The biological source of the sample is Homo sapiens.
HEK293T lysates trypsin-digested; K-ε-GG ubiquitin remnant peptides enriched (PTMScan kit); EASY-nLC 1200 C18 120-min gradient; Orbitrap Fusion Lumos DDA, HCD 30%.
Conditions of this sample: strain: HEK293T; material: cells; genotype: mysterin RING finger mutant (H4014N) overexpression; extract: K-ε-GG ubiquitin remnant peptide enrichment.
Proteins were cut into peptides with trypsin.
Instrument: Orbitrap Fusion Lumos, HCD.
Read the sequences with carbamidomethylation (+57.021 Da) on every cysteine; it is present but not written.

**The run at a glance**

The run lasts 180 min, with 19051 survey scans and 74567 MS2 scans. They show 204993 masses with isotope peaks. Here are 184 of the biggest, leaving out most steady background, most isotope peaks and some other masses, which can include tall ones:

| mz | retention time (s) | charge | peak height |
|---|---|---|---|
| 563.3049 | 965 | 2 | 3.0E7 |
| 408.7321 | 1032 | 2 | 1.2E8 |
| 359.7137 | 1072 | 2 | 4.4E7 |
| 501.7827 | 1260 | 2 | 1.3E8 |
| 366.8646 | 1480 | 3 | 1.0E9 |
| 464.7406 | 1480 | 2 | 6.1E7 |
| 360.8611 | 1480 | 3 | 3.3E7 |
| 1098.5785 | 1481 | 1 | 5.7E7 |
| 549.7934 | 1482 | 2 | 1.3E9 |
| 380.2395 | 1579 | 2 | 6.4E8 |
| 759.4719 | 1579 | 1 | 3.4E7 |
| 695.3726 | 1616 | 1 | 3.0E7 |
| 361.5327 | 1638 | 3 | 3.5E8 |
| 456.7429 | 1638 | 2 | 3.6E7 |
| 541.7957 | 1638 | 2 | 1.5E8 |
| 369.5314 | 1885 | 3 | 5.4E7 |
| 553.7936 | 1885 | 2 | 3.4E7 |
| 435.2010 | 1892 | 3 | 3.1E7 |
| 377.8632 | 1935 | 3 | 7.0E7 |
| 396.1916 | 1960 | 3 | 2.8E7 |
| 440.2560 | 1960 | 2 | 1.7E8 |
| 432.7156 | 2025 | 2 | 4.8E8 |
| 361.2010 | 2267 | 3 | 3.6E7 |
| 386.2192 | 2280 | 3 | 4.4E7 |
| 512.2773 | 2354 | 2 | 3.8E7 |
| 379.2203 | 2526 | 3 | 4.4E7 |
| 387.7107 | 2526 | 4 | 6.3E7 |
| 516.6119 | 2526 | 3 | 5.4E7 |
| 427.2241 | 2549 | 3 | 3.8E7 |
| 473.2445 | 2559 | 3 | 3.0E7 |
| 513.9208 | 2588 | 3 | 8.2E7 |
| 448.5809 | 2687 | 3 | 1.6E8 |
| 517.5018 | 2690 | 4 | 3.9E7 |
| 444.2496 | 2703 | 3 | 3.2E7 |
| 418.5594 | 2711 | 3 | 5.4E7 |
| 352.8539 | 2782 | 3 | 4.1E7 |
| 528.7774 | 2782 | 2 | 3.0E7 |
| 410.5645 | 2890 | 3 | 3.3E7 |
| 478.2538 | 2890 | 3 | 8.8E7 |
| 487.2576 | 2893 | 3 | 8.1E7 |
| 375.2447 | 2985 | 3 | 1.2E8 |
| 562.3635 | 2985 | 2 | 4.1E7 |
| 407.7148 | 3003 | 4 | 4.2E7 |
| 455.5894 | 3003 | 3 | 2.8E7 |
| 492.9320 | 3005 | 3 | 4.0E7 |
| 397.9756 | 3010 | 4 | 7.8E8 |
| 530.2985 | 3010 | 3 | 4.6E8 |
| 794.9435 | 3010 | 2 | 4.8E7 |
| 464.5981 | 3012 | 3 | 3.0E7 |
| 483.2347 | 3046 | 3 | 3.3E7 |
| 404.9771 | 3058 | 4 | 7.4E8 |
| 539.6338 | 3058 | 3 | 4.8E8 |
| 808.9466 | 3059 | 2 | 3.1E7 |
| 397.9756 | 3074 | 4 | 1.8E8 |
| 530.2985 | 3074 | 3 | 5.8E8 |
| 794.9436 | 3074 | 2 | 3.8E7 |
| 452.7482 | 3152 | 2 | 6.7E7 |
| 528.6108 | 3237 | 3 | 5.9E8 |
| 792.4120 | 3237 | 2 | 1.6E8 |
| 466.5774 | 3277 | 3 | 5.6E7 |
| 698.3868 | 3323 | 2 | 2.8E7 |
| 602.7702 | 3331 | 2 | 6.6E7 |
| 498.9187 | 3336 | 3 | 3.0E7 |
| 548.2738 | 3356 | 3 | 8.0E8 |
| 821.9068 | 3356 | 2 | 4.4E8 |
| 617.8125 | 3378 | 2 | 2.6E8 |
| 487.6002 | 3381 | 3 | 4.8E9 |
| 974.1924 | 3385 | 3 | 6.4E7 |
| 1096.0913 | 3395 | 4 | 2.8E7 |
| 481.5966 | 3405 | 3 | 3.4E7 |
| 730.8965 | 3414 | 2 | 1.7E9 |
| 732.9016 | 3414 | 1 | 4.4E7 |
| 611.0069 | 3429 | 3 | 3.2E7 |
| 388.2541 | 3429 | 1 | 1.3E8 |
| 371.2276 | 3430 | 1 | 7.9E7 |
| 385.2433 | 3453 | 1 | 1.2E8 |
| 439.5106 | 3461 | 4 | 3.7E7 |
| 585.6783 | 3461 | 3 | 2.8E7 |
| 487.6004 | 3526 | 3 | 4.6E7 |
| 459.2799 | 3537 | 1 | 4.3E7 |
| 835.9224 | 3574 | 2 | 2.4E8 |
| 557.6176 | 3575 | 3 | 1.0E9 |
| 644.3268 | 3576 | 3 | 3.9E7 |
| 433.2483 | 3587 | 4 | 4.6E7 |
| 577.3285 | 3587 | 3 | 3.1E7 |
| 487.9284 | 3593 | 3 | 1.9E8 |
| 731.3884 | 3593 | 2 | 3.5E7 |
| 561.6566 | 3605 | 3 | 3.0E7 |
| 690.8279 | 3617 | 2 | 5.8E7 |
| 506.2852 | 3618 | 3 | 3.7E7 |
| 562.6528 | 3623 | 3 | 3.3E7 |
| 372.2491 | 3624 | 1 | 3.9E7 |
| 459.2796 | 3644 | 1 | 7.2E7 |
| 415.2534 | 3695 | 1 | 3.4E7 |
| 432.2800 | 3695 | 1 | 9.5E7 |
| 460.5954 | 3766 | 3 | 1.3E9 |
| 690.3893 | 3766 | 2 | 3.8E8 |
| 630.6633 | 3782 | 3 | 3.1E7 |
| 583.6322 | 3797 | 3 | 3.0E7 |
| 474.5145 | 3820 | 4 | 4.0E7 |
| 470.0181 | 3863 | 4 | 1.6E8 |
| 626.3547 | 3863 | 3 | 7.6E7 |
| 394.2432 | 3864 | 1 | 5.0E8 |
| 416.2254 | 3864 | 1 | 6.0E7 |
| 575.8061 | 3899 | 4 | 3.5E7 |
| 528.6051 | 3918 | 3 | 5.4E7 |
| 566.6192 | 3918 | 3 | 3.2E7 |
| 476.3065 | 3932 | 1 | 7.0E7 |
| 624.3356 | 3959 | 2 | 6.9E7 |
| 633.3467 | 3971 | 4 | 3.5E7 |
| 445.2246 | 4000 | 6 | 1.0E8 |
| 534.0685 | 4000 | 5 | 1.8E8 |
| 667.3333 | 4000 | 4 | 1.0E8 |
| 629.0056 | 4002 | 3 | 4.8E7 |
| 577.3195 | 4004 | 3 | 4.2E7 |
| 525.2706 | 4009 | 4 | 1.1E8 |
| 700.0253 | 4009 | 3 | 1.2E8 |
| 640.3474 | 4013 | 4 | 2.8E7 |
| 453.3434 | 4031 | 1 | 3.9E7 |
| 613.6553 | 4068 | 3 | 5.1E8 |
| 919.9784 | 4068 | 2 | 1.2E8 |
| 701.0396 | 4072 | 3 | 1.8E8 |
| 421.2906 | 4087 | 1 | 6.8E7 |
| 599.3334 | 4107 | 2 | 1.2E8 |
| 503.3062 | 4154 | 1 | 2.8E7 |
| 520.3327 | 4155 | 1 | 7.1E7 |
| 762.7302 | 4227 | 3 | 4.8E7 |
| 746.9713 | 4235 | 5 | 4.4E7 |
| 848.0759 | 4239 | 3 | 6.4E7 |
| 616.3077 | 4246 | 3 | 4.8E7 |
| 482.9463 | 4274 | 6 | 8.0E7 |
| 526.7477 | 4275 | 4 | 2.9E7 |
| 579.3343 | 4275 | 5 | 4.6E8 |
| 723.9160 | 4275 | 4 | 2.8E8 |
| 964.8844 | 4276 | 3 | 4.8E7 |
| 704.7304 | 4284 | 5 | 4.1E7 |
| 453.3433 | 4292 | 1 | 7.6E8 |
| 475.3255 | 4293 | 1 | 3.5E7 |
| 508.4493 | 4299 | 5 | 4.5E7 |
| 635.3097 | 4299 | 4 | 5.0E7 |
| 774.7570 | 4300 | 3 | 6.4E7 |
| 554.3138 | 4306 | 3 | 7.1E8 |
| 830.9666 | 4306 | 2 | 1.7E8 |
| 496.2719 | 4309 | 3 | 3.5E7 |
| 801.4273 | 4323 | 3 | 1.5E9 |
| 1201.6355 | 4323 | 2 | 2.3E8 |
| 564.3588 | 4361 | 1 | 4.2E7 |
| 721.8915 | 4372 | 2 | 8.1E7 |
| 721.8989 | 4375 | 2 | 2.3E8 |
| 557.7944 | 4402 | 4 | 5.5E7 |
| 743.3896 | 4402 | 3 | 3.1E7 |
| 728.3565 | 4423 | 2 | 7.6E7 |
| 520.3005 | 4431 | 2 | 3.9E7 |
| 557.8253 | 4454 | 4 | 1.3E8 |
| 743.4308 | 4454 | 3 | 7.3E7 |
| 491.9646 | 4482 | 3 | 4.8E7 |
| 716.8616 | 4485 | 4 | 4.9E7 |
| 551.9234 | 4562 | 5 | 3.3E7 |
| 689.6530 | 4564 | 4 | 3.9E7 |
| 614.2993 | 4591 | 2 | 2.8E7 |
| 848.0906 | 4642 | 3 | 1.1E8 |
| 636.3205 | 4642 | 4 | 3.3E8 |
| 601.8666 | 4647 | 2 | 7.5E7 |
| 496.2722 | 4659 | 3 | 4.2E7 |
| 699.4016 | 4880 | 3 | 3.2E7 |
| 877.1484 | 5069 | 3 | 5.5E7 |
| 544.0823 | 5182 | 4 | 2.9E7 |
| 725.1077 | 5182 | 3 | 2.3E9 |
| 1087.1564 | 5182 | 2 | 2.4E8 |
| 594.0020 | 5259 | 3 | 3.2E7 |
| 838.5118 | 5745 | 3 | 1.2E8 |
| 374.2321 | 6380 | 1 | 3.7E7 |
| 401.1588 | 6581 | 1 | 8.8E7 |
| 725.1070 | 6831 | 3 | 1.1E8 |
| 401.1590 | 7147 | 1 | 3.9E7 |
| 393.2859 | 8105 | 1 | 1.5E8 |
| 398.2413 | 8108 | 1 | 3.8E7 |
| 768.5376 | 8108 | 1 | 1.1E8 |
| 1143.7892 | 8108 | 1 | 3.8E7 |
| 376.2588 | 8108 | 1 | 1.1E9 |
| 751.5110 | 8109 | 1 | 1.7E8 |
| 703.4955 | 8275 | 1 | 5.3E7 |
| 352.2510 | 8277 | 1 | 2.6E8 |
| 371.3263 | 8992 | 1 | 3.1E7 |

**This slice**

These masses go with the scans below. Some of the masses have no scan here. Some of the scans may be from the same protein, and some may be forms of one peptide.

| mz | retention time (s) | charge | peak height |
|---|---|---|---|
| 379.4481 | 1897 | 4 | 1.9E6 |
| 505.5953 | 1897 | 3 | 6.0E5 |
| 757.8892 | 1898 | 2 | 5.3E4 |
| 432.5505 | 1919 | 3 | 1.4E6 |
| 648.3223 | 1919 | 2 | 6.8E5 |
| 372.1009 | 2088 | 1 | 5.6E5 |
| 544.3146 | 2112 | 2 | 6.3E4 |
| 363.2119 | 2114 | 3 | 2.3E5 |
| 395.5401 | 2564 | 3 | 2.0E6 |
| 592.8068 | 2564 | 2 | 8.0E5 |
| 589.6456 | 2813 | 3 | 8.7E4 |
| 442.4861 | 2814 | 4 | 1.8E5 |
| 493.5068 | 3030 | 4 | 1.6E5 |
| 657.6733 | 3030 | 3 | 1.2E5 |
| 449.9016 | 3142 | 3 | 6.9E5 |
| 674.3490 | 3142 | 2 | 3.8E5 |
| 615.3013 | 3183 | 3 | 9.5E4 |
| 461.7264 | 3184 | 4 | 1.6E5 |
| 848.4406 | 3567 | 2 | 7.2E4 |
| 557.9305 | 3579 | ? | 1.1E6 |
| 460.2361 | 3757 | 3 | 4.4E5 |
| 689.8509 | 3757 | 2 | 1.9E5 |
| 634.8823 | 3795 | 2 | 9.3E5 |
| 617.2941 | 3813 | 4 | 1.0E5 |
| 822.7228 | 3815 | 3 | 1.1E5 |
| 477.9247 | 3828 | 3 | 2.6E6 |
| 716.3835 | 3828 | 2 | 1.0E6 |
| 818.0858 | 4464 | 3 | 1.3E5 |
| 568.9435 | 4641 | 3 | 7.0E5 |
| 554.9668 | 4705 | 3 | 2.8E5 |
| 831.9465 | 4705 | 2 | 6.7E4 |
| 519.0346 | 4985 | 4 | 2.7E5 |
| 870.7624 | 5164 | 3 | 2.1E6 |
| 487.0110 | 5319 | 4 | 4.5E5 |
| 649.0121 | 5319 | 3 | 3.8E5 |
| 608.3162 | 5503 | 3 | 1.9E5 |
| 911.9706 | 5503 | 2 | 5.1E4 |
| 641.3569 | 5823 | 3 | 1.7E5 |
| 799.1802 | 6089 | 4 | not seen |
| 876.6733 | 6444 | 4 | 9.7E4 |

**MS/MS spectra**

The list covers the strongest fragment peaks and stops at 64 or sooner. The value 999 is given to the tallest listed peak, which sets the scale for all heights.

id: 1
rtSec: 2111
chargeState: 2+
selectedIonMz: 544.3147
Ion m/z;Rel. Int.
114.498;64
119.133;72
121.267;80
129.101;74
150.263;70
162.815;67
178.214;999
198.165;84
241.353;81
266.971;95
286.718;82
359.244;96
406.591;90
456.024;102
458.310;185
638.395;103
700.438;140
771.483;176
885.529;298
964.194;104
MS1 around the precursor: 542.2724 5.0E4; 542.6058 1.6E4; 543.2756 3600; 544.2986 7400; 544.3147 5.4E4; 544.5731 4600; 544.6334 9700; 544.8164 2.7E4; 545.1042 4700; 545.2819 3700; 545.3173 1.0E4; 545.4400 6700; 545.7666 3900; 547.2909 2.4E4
Peak annotations: y3 (359.244) | y4 (458.310) | y5 (700.438) | y6 (771.483) | y7 (885.529)
ID: TTNAK[GG]VALR
Estimated confidence: very strong
Alternatives: nothing close

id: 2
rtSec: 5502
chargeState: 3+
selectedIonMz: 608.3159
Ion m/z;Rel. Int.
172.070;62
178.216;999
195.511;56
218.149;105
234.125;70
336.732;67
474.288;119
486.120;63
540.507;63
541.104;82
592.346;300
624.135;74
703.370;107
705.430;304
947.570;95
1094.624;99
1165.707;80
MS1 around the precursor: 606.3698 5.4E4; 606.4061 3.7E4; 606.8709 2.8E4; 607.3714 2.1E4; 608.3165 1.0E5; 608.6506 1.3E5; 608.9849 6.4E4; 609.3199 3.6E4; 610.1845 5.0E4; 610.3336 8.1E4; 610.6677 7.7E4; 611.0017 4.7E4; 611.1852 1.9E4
Peak annotations: y2 (218.149) | y5 (592.346) | y6 (705.430) | y7 (947.570) | y7^2 (474.288) | y8 (1094.624) | b2 (172.070) | y11-18^2 (703.370)
ID: NGDLEEAFK[GG]LFNLAK
Estimated confidence: strong
Alternatives: nothing close

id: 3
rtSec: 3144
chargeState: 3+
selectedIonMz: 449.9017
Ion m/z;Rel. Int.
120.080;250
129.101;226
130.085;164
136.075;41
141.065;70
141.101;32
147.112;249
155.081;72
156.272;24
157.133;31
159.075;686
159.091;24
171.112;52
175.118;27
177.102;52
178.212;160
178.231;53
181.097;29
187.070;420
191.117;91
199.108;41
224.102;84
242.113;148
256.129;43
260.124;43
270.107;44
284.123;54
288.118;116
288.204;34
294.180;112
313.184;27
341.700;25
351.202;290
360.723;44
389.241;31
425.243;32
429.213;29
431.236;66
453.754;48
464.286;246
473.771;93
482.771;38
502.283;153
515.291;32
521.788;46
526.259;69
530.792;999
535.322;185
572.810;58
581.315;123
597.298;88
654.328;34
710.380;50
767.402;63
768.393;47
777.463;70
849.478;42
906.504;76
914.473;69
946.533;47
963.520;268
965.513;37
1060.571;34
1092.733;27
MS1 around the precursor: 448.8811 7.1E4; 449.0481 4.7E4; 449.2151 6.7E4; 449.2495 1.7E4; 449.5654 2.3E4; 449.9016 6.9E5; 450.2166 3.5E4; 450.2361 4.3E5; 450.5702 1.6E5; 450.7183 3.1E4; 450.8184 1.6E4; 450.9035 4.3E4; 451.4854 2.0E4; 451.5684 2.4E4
Peak annotations: y1 (147.112) | y2 (294.180) | y3 (351.202) | y4 (464.286) | y5 (535.322) | y6 (777.463) | y7 (906.504) | y7^2 (453.754) | y8 (963.520) | y9 (1060.571) | y9^2 (530.792) | y10^2 (581.315) | b2 (187.070) | b3 (288.118) | y1-18 (129.101) | y1-17 (130.085) | y9-18^2 (521.788) | b3-18 (270.107) | a2 (159.075) | a3 (260.124) | PG internal (155.081) | LG internal (171.112) | TP-18 internal (181.097) | TP internal (199.108) | TPG internal (256.129) | PGE internal (284.123) | PGEK[GG] internal (526.259) | PGEK[GG]A internal (597.298) | PGEK[GG]AL internal (710.380) | Imm-F (120.080)
ID: DATPGEK[GG]ALGFK
Estimated confidence: very strong
Alternatives: nothing close

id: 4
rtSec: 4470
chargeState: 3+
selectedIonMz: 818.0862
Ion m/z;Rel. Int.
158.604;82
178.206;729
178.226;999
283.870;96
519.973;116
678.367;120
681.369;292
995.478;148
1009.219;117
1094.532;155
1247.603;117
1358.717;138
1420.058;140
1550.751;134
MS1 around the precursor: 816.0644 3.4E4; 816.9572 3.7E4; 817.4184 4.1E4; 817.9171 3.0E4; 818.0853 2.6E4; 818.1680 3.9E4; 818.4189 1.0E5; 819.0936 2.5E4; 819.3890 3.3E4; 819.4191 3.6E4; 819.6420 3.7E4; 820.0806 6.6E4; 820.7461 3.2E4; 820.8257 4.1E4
Peak annotations: y11 (1358.717) | b7 (681.369) | b10 (995.478) | b11 (1094.532)
ID: RPGAALDPGCVLAK[GG]MQLDNPSK
Estimated confidence: weak
Alternatives: RPGAALDPGCVLAKMQLDNPSK[GG] (very weak)
The site of the modification is ambiguous.

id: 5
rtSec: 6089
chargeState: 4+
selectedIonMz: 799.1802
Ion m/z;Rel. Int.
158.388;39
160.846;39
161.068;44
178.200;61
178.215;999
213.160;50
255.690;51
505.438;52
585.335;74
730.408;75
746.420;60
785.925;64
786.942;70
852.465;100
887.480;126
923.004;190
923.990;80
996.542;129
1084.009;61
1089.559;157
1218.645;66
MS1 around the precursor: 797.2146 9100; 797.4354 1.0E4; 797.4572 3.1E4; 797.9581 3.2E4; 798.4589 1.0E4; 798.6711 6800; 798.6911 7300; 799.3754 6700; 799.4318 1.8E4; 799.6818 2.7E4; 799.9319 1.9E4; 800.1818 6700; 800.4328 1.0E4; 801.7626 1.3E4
Peak annotations: y5 (585.335) | y15^2 (887.480) | y16^2 (923.004) | y17^2 (996.542) | b11 (1089.559)
ID: KVDAVFVGTGDLFAAMLLAWTHKHPNNLK
Estimated confidence: weak
Alternatives: nothing close

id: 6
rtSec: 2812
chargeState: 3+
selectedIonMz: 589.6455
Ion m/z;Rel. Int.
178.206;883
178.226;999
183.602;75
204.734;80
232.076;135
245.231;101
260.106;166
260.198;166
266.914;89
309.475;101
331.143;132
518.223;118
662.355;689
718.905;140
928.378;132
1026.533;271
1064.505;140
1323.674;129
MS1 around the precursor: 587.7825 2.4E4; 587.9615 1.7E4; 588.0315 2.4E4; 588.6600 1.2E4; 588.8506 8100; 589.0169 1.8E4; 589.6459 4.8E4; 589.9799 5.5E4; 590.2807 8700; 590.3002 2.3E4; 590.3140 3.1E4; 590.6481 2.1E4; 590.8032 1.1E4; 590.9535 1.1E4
Peak annotations: y2 (260.198) | y8 (1026.533) | y11^2 (662.355) | b2 (260.106) | b3 (331.143)
ID: VCALPTVSGK[GG]HQDLK
Estimated confidence: strong
Alternatives: nothing close

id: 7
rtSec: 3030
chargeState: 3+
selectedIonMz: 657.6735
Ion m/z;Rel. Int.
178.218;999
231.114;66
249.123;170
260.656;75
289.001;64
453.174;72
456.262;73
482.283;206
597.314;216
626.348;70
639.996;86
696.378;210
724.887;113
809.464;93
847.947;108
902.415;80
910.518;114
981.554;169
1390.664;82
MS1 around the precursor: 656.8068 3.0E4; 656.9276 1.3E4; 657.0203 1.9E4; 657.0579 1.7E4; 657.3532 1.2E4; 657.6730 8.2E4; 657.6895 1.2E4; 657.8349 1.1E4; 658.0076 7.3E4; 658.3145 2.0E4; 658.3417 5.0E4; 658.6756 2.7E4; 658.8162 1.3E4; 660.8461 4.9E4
Peak annotations: y4 (482.283) | y5 (597.314) | y6 (696.378) | y7 (809.464) | y8 (910.518) | y9 (981.554) | y14^2 (847.947) | y12-17^2 (724.887) | a2 (249.123)
ID: EFTQQNK[GG]ATLVDHGIR
Estimated confidence: strong
Alternatives: nothing close

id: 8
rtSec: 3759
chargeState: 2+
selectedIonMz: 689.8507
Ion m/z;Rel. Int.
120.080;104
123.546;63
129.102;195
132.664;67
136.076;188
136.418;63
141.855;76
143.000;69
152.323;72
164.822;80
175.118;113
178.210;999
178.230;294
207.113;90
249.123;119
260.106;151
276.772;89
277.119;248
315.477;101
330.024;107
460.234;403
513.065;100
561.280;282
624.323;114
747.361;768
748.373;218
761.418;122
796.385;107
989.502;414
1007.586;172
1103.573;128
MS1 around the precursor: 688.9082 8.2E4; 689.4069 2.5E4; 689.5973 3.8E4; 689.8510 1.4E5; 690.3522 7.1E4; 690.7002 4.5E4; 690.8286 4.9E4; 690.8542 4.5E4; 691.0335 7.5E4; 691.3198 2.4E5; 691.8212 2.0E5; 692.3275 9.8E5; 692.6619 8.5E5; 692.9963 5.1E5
Peak annotations: y1 (175.118) | y4 (460.234) | y5 (561.280) | y6 (747.361) | y7 (989.502) | b2 (277.119) | a2 (249.123) | Imm-F (120.080)
ID: EFIK[GG]WTPGMR
Estimated confidence: very strong
Alternatives: nothing close

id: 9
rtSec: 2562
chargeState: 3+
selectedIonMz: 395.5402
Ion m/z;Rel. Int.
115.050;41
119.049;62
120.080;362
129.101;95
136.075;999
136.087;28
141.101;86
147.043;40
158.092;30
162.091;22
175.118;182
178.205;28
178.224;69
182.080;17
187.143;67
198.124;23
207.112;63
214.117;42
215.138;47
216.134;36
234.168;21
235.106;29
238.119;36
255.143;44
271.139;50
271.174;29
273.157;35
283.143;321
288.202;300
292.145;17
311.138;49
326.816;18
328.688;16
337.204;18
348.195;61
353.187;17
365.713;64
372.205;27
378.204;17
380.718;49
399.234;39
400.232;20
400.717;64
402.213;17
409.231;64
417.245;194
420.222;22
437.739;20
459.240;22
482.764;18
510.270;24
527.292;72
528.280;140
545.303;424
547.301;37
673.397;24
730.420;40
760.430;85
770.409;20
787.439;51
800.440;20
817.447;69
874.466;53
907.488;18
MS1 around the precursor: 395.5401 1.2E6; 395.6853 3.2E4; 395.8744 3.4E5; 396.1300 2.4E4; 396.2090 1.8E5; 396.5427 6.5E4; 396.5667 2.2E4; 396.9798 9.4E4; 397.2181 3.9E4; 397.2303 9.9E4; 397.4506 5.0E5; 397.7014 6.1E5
Peak annotations: y1 (175.118) | y2 (288.202) | y3 (417.245) | y4 (545.303) | y4^2 (273.157) | y5 (787.439) | y6 (874.466) | y6^2 (437.739) | b2 (311.138) | y1-17 (158.092) | y2-17 (271.174) | y3-18 (399.234) | y4-18 (527.292) | y4-17 (528.280) | y5-17 (770.409) | a2 (283.143) | FS-28 internal (207.112) | FS internal (235.106) | Imm-F (120.080) | Imm-Y (136.075)
ID: YFSK[GG]QELR
Estimated confidence: very strong
Alternatives: nothing close

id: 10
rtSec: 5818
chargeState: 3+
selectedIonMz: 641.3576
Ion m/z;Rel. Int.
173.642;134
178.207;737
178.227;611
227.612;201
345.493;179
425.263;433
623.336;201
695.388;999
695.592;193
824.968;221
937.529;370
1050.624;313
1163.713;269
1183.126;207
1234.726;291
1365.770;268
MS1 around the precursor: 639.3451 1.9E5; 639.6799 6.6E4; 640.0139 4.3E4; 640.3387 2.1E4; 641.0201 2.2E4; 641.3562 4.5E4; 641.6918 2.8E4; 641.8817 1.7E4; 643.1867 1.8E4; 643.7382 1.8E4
Peak annotations: y5 (695.388) | y6 (937.529) | y7 (1050.624) | y8 (1163.713) | y9 (1234.726) | y10 (1365.770)
ID: ISENLMAIIK[GG]PYFLR
Estimated confidence: strong
Alternatives: nothing close

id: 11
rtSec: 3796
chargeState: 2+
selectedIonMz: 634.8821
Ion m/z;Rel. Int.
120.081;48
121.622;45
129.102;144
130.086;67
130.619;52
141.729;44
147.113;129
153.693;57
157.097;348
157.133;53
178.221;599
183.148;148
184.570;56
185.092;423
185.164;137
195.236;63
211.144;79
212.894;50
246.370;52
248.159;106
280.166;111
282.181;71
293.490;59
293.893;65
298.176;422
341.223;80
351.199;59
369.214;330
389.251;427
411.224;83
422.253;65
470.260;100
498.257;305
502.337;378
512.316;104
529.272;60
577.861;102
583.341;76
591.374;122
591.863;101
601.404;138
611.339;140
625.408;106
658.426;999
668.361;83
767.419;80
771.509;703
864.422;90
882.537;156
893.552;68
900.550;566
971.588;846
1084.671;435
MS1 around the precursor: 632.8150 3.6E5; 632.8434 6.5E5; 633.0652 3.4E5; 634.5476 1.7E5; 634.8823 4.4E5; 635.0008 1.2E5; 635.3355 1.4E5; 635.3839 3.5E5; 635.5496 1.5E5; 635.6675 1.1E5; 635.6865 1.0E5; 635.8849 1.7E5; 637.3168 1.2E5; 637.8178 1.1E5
Peak annotations: y1 (147.113) | y2 (389.251) | y3 (502.337) | y4 (601.404) | y5 (658.426) | y6 (771.509) | y7 (900.550) | y8 (971.588) | y9 (1084.671) | b2 (185.092) | b3 (298.176) | b4 (369.214) | b5 (498.257) | b6 (611.339) | b7 (668.361) | y1-18 (129.102) | y1-17 (130.086) | y7-18 (882.537) | b3-18 (280.166) | b4-18 (351.199) | a2 (157.097) | a5 (470.260) | a6 (583.341) | PL-28 internal (183.148) | PL internal (211.144) | PLA internal (282.181) | PLAE internal (411.224) | GVLK[GG] internal (512.316)
ID: SPLAELGVLK[GG]K
Estimated confidence: very strong
Alternatives: nothing close

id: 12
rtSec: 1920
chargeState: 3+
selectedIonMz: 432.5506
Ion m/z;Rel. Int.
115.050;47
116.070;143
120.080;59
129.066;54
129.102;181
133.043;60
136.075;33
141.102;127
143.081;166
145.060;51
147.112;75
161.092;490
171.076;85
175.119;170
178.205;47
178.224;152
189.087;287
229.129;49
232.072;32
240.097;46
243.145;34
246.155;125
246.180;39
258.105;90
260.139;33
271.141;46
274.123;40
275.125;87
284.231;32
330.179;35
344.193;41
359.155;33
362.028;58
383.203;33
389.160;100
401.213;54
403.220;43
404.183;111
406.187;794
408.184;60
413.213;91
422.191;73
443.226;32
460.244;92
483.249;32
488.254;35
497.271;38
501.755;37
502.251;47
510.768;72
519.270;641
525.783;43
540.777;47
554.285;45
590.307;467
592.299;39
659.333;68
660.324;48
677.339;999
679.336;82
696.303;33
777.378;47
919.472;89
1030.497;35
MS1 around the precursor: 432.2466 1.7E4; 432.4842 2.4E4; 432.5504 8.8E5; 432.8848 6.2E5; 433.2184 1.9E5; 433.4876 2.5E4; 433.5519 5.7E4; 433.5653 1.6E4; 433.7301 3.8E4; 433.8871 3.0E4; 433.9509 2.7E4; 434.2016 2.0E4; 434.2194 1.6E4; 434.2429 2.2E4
Peak annotations: y1 (175.119) | y2 (246.155) | y3 (406.187) | y4 (519.270) | y4^2 (260.139) | y5 (590.307) | y6 (677.339) | y7 (919.472) | y7^2 (460.244) | y8^2 (510.768) | y9^2 (554.285) | b2 (189.087) | b7 (777.378) | y2-17 (229.129) | y3-17 (389.160) | y6-18 (659.333) | y8-18^2 (501.755) | b2-18 (171.076) | b3-18 (258.105) | b4-18 (359.155) | a2 (161.092) | IC internal (274.123) | K[GG]S internal (330.179) | TK[GG] internal (344.193) | K[GG]SA-18 internal (383.203) | K[GG]SA internal (401.213) | Imm-C(cam) (133.043)
ID: TSSTK[GG]SAICAR
Estimated confidence: very strong
Alternatives: nothing close

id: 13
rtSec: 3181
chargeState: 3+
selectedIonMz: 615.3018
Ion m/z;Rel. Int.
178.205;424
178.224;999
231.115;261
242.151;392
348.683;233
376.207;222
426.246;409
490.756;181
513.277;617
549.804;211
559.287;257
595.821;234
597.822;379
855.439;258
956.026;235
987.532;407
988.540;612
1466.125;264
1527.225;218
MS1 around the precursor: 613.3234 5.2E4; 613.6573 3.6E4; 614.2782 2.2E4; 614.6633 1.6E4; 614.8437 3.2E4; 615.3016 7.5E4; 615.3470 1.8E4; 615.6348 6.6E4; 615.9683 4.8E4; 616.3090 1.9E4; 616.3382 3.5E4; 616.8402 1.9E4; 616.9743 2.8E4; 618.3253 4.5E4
Peak annotations: y4 (426.246) | y5 (513.277) | y8 (855.439) | y10^2 (597.822)
ID: QFDASTPK[GG]NDISPPGR
Estimated confidence: strong
Alternatives: nothing close

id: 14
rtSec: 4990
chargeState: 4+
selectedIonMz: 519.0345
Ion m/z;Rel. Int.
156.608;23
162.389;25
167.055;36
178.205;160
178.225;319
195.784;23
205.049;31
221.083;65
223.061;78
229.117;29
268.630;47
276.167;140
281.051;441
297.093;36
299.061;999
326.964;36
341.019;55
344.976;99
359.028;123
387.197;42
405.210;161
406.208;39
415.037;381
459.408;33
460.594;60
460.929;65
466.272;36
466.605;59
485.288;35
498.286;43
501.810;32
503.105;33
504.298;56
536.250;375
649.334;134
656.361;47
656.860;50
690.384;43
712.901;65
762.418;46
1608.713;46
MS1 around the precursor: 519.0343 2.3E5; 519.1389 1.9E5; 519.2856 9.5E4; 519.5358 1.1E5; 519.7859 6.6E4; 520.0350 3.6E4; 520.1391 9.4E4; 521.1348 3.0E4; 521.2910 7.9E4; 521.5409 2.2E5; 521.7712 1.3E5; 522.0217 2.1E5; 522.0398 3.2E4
Peak annotations: y3 (405.210) | y4 (536.250) | y4^2 (268.630) | y5 (649.334) | y6 (762.418) | b2 (276.167) | b6 (690.384) | b10^2 (656.361) | b11^2 (712.901) | y3-18 (387.197) | b10^2+i (656.860)
ID: KFVSLDHIK[GG]ELLMETR
Estimated confidence: moderate
Alternatives: K[GG]FVSLDHIKELLMETR (very weak)
The site of the modification is ambiguous.

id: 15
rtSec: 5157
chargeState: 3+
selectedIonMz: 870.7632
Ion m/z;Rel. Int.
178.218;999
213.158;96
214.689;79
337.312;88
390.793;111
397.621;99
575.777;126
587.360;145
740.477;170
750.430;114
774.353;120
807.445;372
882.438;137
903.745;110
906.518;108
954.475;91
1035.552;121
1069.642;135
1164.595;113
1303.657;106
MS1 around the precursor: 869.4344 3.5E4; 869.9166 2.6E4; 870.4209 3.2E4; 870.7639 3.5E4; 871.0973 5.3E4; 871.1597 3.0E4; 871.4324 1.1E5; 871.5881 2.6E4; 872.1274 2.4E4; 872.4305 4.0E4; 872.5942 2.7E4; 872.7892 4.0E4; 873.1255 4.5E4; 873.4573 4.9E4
Peak annotations: y5 (587.360) | y6 (750.430) | y7 (807.445) | y8 (906.518) | y9 (1035.552) | y10 (1164.595)
ID: GYVK[GG]DVDDGLQAAEEVGYPVMIK
Estimated confidence: strong
Alternatives: nothing close

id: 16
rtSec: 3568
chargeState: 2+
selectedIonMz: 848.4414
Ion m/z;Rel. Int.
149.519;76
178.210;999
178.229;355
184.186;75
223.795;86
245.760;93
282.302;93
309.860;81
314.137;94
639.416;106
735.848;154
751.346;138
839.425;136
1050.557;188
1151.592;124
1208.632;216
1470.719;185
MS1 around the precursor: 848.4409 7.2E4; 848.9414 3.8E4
Peak annotations: y7 (1050.557) | y8 (1151.592) | y9 (1208.632) | p-18^2 (839.425)
ID: LITCGTVEEK[GG]IYR
Estimated confidence: strong
Alternatives: nothing close

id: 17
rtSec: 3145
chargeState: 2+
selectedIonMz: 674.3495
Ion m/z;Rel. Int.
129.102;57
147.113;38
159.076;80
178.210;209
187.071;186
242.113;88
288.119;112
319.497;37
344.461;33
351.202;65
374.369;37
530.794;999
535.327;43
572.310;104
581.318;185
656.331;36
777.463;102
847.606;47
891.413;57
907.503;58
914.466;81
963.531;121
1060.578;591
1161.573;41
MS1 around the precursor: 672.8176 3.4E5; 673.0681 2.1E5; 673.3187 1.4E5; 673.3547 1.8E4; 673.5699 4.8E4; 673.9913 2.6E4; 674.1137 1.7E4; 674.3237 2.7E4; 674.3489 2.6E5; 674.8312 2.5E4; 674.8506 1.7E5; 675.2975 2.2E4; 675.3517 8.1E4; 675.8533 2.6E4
Same neutral mass as scan 3, at another charge and at about the same time. Shared peaks include scan 3's y1, y3, y5, y6, y8, y9, y9^2 and y10^2.
Peak annotations: y1 (147.113) | y3 (351.202) | y5 (535.327) | y6 (777.463) | y8 (963.531) | y9 (1060.578) | y9^2 (530.794) | y10^2 (581.318) | b2 (187.071) | b3 (288.119) | y1-18 (129.102) | y10-18^2 (572.310) | a2 (159.076)
ID: DATPGEK[GG]ALGFK
Estimated confidence: very strong
Alternatives: nothing close

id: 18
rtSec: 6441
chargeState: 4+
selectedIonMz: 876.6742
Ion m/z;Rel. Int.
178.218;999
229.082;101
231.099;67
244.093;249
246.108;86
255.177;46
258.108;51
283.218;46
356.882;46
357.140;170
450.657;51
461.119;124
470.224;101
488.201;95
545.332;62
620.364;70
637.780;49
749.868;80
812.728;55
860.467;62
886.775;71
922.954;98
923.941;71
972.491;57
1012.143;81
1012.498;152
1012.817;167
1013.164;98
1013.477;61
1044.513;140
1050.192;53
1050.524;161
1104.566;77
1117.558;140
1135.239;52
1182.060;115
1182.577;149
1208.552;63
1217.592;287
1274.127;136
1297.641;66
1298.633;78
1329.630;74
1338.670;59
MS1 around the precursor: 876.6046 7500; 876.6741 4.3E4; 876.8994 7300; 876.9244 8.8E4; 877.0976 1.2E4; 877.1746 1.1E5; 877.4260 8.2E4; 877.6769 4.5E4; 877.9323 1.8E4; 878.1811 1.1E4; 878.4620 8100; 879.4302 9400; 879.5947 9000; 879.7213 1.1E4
Peak annotations: y6 (620.364) | y12 (1297.641) | y17^2 (922.954) | y19^2 (1117.558) | y20^2 (1182.060) | y21^2 (1217.592) | y22^2 (1274.127) | y26^3 (1012.143) | b2 (229.082) | b3 (357.140) | b4 (470.224) | y5-18 (545.332) | y23-17^2 (1329.630) | TEEQ internal (488.201) | y12+i (1298.633)
ID: [Acetyl]-ADQLTEEQIAEFK[GG]EAFSLFDKDGDGTITTK
Estimated confidence: moderate
Alternatives: [Acetyl]-ADQLTEEQIAEFKEAFSLFDK[GG]DGDGTITTK (very weak)
The site of the modification is ambiguous.

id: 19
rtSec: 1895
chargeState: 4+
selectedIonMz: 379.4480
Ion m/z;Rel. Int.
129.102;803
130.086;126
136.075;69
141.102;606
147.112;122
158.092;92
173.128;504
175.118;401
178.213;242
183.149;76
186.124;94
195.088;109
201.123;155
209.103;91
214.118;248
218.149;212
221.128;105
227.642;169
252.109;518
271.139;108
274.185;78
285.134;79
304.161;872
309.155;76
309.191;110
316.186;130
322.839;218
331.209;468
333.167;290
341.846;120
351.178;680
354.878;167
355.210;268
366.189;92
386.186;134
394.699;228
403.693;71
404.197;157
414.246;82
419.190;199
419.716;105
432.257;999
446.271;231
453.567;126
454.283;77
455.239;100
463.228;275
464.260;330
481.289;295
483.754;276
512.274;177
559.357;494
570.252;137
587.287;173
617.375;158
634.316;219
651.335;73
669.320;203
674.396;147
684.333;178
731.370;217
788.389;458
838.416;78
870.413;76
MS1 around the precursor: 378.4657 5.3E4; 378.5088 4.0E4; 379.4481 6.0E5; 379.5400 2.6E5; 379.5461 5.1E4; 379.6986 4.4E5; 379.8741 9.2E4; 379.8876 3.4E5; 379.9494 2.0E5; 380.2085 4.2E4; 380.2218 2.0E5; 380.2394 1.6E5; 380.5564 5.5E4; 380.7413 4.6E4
Peak annotations: y1 (175.118) | y2 (304.161) | y3 (419.190) | y5 (634.316) | y6 (731.370) | y6^2 (366.189) | y7 (788.389) | y7^2 (394.699) | y8^2 (463.228) | y8^3 (309.155) | y10^2 (587.287) | y1-17 (158.092) | y7-17^2 (386.186)
ID: VK[GG]TFHGPSKDER
Estimated confidence: very strong
Alternatives: nothing close

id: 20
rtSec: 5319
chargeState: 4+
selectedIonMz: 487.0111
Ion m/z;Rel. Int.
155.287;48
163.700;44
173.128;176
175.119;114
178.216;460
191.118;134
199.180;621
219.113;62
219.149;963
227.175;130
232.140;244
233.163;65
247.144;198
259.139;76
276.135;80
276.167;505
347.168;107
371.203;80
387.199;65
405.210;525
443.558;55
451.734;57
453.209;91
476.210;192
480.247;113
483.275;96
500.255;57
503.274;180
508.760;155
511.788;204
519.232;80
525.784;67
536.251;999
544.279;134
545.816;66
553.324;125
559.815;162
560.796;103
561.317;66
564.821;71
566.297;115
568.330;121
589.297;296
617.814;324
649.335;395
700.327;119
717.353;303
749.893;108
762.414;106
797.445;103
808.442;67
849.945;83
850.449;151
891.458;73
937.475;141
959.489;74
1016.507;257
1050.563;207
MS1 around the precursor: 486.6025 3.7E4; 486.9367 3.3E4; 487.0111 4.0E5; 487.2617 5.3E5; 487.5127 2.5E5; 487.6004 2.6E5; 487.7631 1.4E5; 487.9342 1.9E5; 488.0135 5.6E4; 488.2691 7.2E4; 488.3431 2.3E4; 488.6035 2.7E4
Peak annotations: y1 (175.119) | y2 (276.167) | y3 (405.210) | y4 (536.251) | y5 (649.335) | y6 (762.414) | y7 (891.458) | y11^2 (749.893) | y11^3 (500.255) | y13^2 (849.945) | b2 (247.144) | y2-17 (259.139) | y3-18 (387.199) | b5-18 (544.279) | a2 (219.149) | LL-28 internal (199.180) | LL internal (227.175) | SLDH internal (453.209) | y13^2+i (850.449)
ID: FVSLDHIK[GG]ELLMETR
Estimated confidence: very strong
Alternatives: nothing close

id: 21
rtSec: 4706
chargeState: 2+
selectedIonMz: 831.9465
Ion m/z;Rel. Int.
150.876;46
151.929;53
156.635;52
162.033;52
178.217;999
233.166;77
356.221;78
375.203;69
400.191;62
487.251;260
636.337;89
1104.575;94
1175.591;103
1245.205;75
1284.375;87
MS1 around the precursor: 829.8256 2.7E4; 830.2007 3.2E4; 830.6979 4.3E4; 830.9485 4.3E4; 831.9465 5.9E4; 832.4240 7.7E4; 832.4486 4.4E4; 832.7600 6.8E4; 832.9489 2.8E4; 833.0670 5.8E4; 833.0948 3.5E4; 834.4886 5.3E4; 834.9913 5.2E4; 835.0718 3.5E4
Peak annotations: y4 (487.251) | y8 (1104.575) | y9 (1175.591) | b3 (375.203) | y10-17^2 (636.337) | a2 (233.166)
ID: LFNLAK[GG]DIFPNEK
Estimated confidence: strong
Alternatives: nothing close

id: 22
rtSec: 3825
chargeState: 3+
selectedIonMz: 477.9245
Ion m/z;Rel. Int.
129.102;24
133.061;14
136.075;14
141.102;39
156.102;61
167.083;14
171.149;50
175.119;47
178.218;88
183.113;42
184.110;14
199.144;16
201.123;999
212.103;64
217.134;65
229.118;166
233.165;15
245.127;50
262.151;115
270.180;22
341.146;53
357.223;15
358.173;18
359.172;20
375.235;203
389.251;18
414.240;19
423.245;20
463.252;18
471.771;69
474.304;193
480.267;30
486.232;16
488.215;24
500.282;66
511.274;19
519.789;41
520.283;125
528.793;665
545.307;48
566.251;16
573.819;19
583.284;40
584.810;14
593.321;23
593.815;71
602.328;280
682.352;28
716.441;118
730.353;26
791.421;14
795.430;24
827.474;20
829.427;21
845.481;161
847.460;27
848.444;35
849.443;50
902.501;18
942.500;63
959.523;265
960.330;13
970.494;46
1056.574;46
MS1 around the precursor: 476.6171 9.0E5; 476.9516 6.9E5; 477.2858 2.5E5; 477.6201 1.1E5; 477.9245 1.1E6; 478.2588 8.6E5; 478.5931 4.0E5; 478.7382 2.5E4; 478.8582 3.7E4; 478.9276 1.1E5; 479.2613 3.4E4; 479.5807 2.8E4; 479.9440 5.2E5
Peak annotations: y1 (175.119) | y2 (262.151) | y3 (375.235) | y4 (474.304) | y5 (716.441) | y6 (845.481) | y6^2 (423.245) | y7 (959.523) | y7^2 (480.267) | y8 (1056.574) | y8^2 (528.793) | y9^2 (602.328) | b2 (229.118) | y2-17 (245.127) | y3-18 (357.223) | y6-18 (827.474) | y6-18^2 (414.240) | y7-17 (942.500) | y8-18^2 (519.789) | y8-17^2 (520.283) | y9-18^2 (593.321) | y9-17^2 (593.815) | b3-18 (358.173) | a2 (201.123) | PN internal (212.103) | PNE internal (341.146) | FPN internal (359.172) | NEK[GG] internal (486.232) | FPNE internal (488.215) | PNEK[GG] internal (583.284) | PNEK[GG]V internal (682.352) | PNEK[GG]VL internal (795.430)
ID: DIFPNEK[GG]VLSR
Estimated confidence: very strong
Alternatives: nothing close

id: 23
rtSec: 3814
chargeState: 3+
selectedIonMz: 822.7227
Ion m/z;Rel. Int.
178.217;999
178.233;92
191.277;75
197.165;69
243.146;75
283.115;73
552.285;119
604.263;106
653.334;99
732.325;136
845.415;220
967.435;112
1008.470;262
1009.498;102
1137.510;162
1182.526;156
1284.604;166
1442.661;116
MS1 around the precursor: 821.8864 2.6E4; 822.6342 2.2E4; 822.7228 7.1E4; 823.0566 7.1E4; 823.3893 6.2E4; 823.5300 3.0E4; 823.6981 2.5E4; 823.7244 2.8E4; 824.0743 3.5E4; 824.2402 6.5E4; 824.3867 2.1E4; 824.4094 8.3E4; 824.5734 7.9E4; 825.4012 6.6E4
Peak annotations: y5 (604.263) | y6 (732.325) | y7 (845.415) | y8 (1008.470) | y9 (1137.510) | y10 (1284.604) | y12 (1442.661) | b5 (552.285) | b6 (653.334)
ID: HSDLVTK[GG]EASFEYLQNEGER
Estimated confidence: strong
Alternatives: nothing close

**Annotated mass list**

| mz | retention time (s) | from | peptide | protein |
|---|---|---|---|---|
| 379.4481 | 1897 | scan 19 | VK[GG]TFHGPSKDER | ERCC6L |
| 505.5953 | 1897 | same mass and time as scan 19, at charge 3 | VK[GG]TFHGPSKDER | ERCC6L |
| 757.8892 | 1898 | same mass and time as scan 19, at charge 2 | VK[GG]TFHGPSKDER | ERCC6L |
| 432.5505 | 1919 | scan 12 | TSSTK[GG]SAICAR | ERCC6L |
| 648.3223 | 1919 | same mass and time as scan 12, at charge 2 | TSSTK[GG]SAICAR | ERCC6L |
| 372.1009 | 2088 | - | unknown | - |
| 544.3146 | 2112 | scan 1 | TTNAK[GG]VALR | ACACA |
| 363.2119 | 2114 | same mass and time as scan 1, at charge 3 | TTNAK[GG]VALR | ACACA |
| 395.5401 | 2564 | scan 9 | YFSK[GG]QELR | ERCC6L |
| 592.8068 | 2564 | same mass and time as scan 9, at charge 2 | YFSK[GG]QELR | ERCC6L |
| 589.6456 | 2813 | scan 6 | VCALPTVSGK[GG]HQDLK | CDC25C |
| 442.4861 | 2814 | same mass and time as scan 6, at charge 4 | VCALPTVSGK[GG]HQDLK | CDC25C |
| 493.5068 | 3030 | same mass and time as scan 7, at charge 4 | EFTQQNK[GG]ATLVDHGIR | ACACA |
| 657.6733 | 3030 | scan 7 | EFTQQNK[GG]ATLVDHGIR | ACACA |
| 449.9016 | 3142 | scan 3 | DATPGEK[GG]ALGFK | ERCC6L |
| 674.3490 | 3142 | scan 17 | DATPGEK[GG]ALGFK | ERCC6L |
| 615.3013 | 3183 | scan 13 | QFDASTPK[GG]NDISPPGR | ERCC6L |
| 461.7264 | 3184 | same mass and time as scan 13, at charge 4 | QFDASTPK[GG]NDISPPGR | ERCC6L |
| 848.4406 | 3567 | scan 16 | LITCGTVEEK[GG]IYR | ERCC6L |
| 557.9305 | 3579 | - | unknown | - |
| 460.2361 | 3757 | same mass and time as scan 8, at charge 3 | EFIK[GG]WTPGMR | ERCC6L |
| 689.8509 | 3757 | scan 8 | EFIK[GG]WTPGMR | ERCC6L |
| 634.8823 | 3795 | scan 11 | SPLAELGVLK[GG]K | ERCC6L |
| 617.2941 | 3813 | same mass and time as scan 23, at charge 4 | HSDLVTK[GG]EASFEYLQNEGER | ACACA |
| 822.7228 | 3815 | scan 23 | HSDLVTK[GG]EASFEYLQNEGER | ACACA |
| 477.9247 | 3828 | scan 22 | DIFPNEK[GG]VLSR | ERCC6L |
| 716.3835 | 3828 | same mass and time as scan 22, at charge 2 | DIFPNEK[GG]VLSR | ERCC6L |
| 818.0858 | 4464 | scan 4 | RPGAALDPGCVLAK[GG]MQLDNPSK (uncertain) | ACACA, if the peptide is right |
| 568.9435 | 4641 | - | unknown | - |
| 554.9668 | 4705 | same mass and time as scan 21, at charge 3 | LFNLAK[GG]DIFPNEK | ERCC6L |
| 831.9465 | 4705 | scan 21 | LFNLAK[GG]DIFPNEK | ERCC6L |
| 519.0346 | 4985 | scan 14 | KFVSLDHIK[GG]ELLMETR (site uncertain) | ERCC6L |
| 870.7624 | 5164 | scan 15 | GYVK[GG]DVDDGLQAAEEVGYPVMIK | ACACA |
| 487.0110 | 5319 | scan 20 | FVSLDHIK[GG]ELLMETR | ERCC6L |
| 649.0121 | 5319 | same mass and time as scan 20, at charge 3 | FVSLDHIK[GG]ELLMETR | ERCC6L |
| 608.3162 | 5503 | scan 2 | NGDLEEAFK[GG]LFNLAK | ERCC6L |
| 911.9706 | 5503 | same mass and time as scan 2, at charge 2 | NGDLEEAFK[GG]LFNLAK | ERCC6L |
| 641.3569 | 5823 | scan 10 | ISENLMAIIK[GG]PYFLR | ERCC6L |
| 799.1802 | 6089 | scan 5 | KVDAVFVGTGDLFAAMLLAWTHKHPNNLK (uncertain) | PDXK, if the peptide is right |
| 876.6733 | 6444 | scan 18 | [Acetyl]-ADQLTEEQIAEFK[GG]EAFSLFDKDGDGTITTK (site uncertain) | CALM1 |

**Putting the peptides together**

- Scans 1, 7, 15 and 23: 4 peptides of Acetyl-CoA carboxylase 1 (ACACA, Q13085). These scans cover residues 289-311, 1072-1080, 1310-1325 and 1429-1448 of its 2346 residues. Scan 4 may belong here too.
- Scans 2, 3, 8, 9, 10, 11, 12, 13, 14, 16, 17, 19, 20, 21 and 22: 14 peptides of DNA excision repair protein ERCC-6-like (ERCC6L, Q2NKX8). These scans cover residues 34-59, 163-184, 235-245, 301-327, 383-409, 584-596, 618-625 and 1058-1073 of its 1250 residues.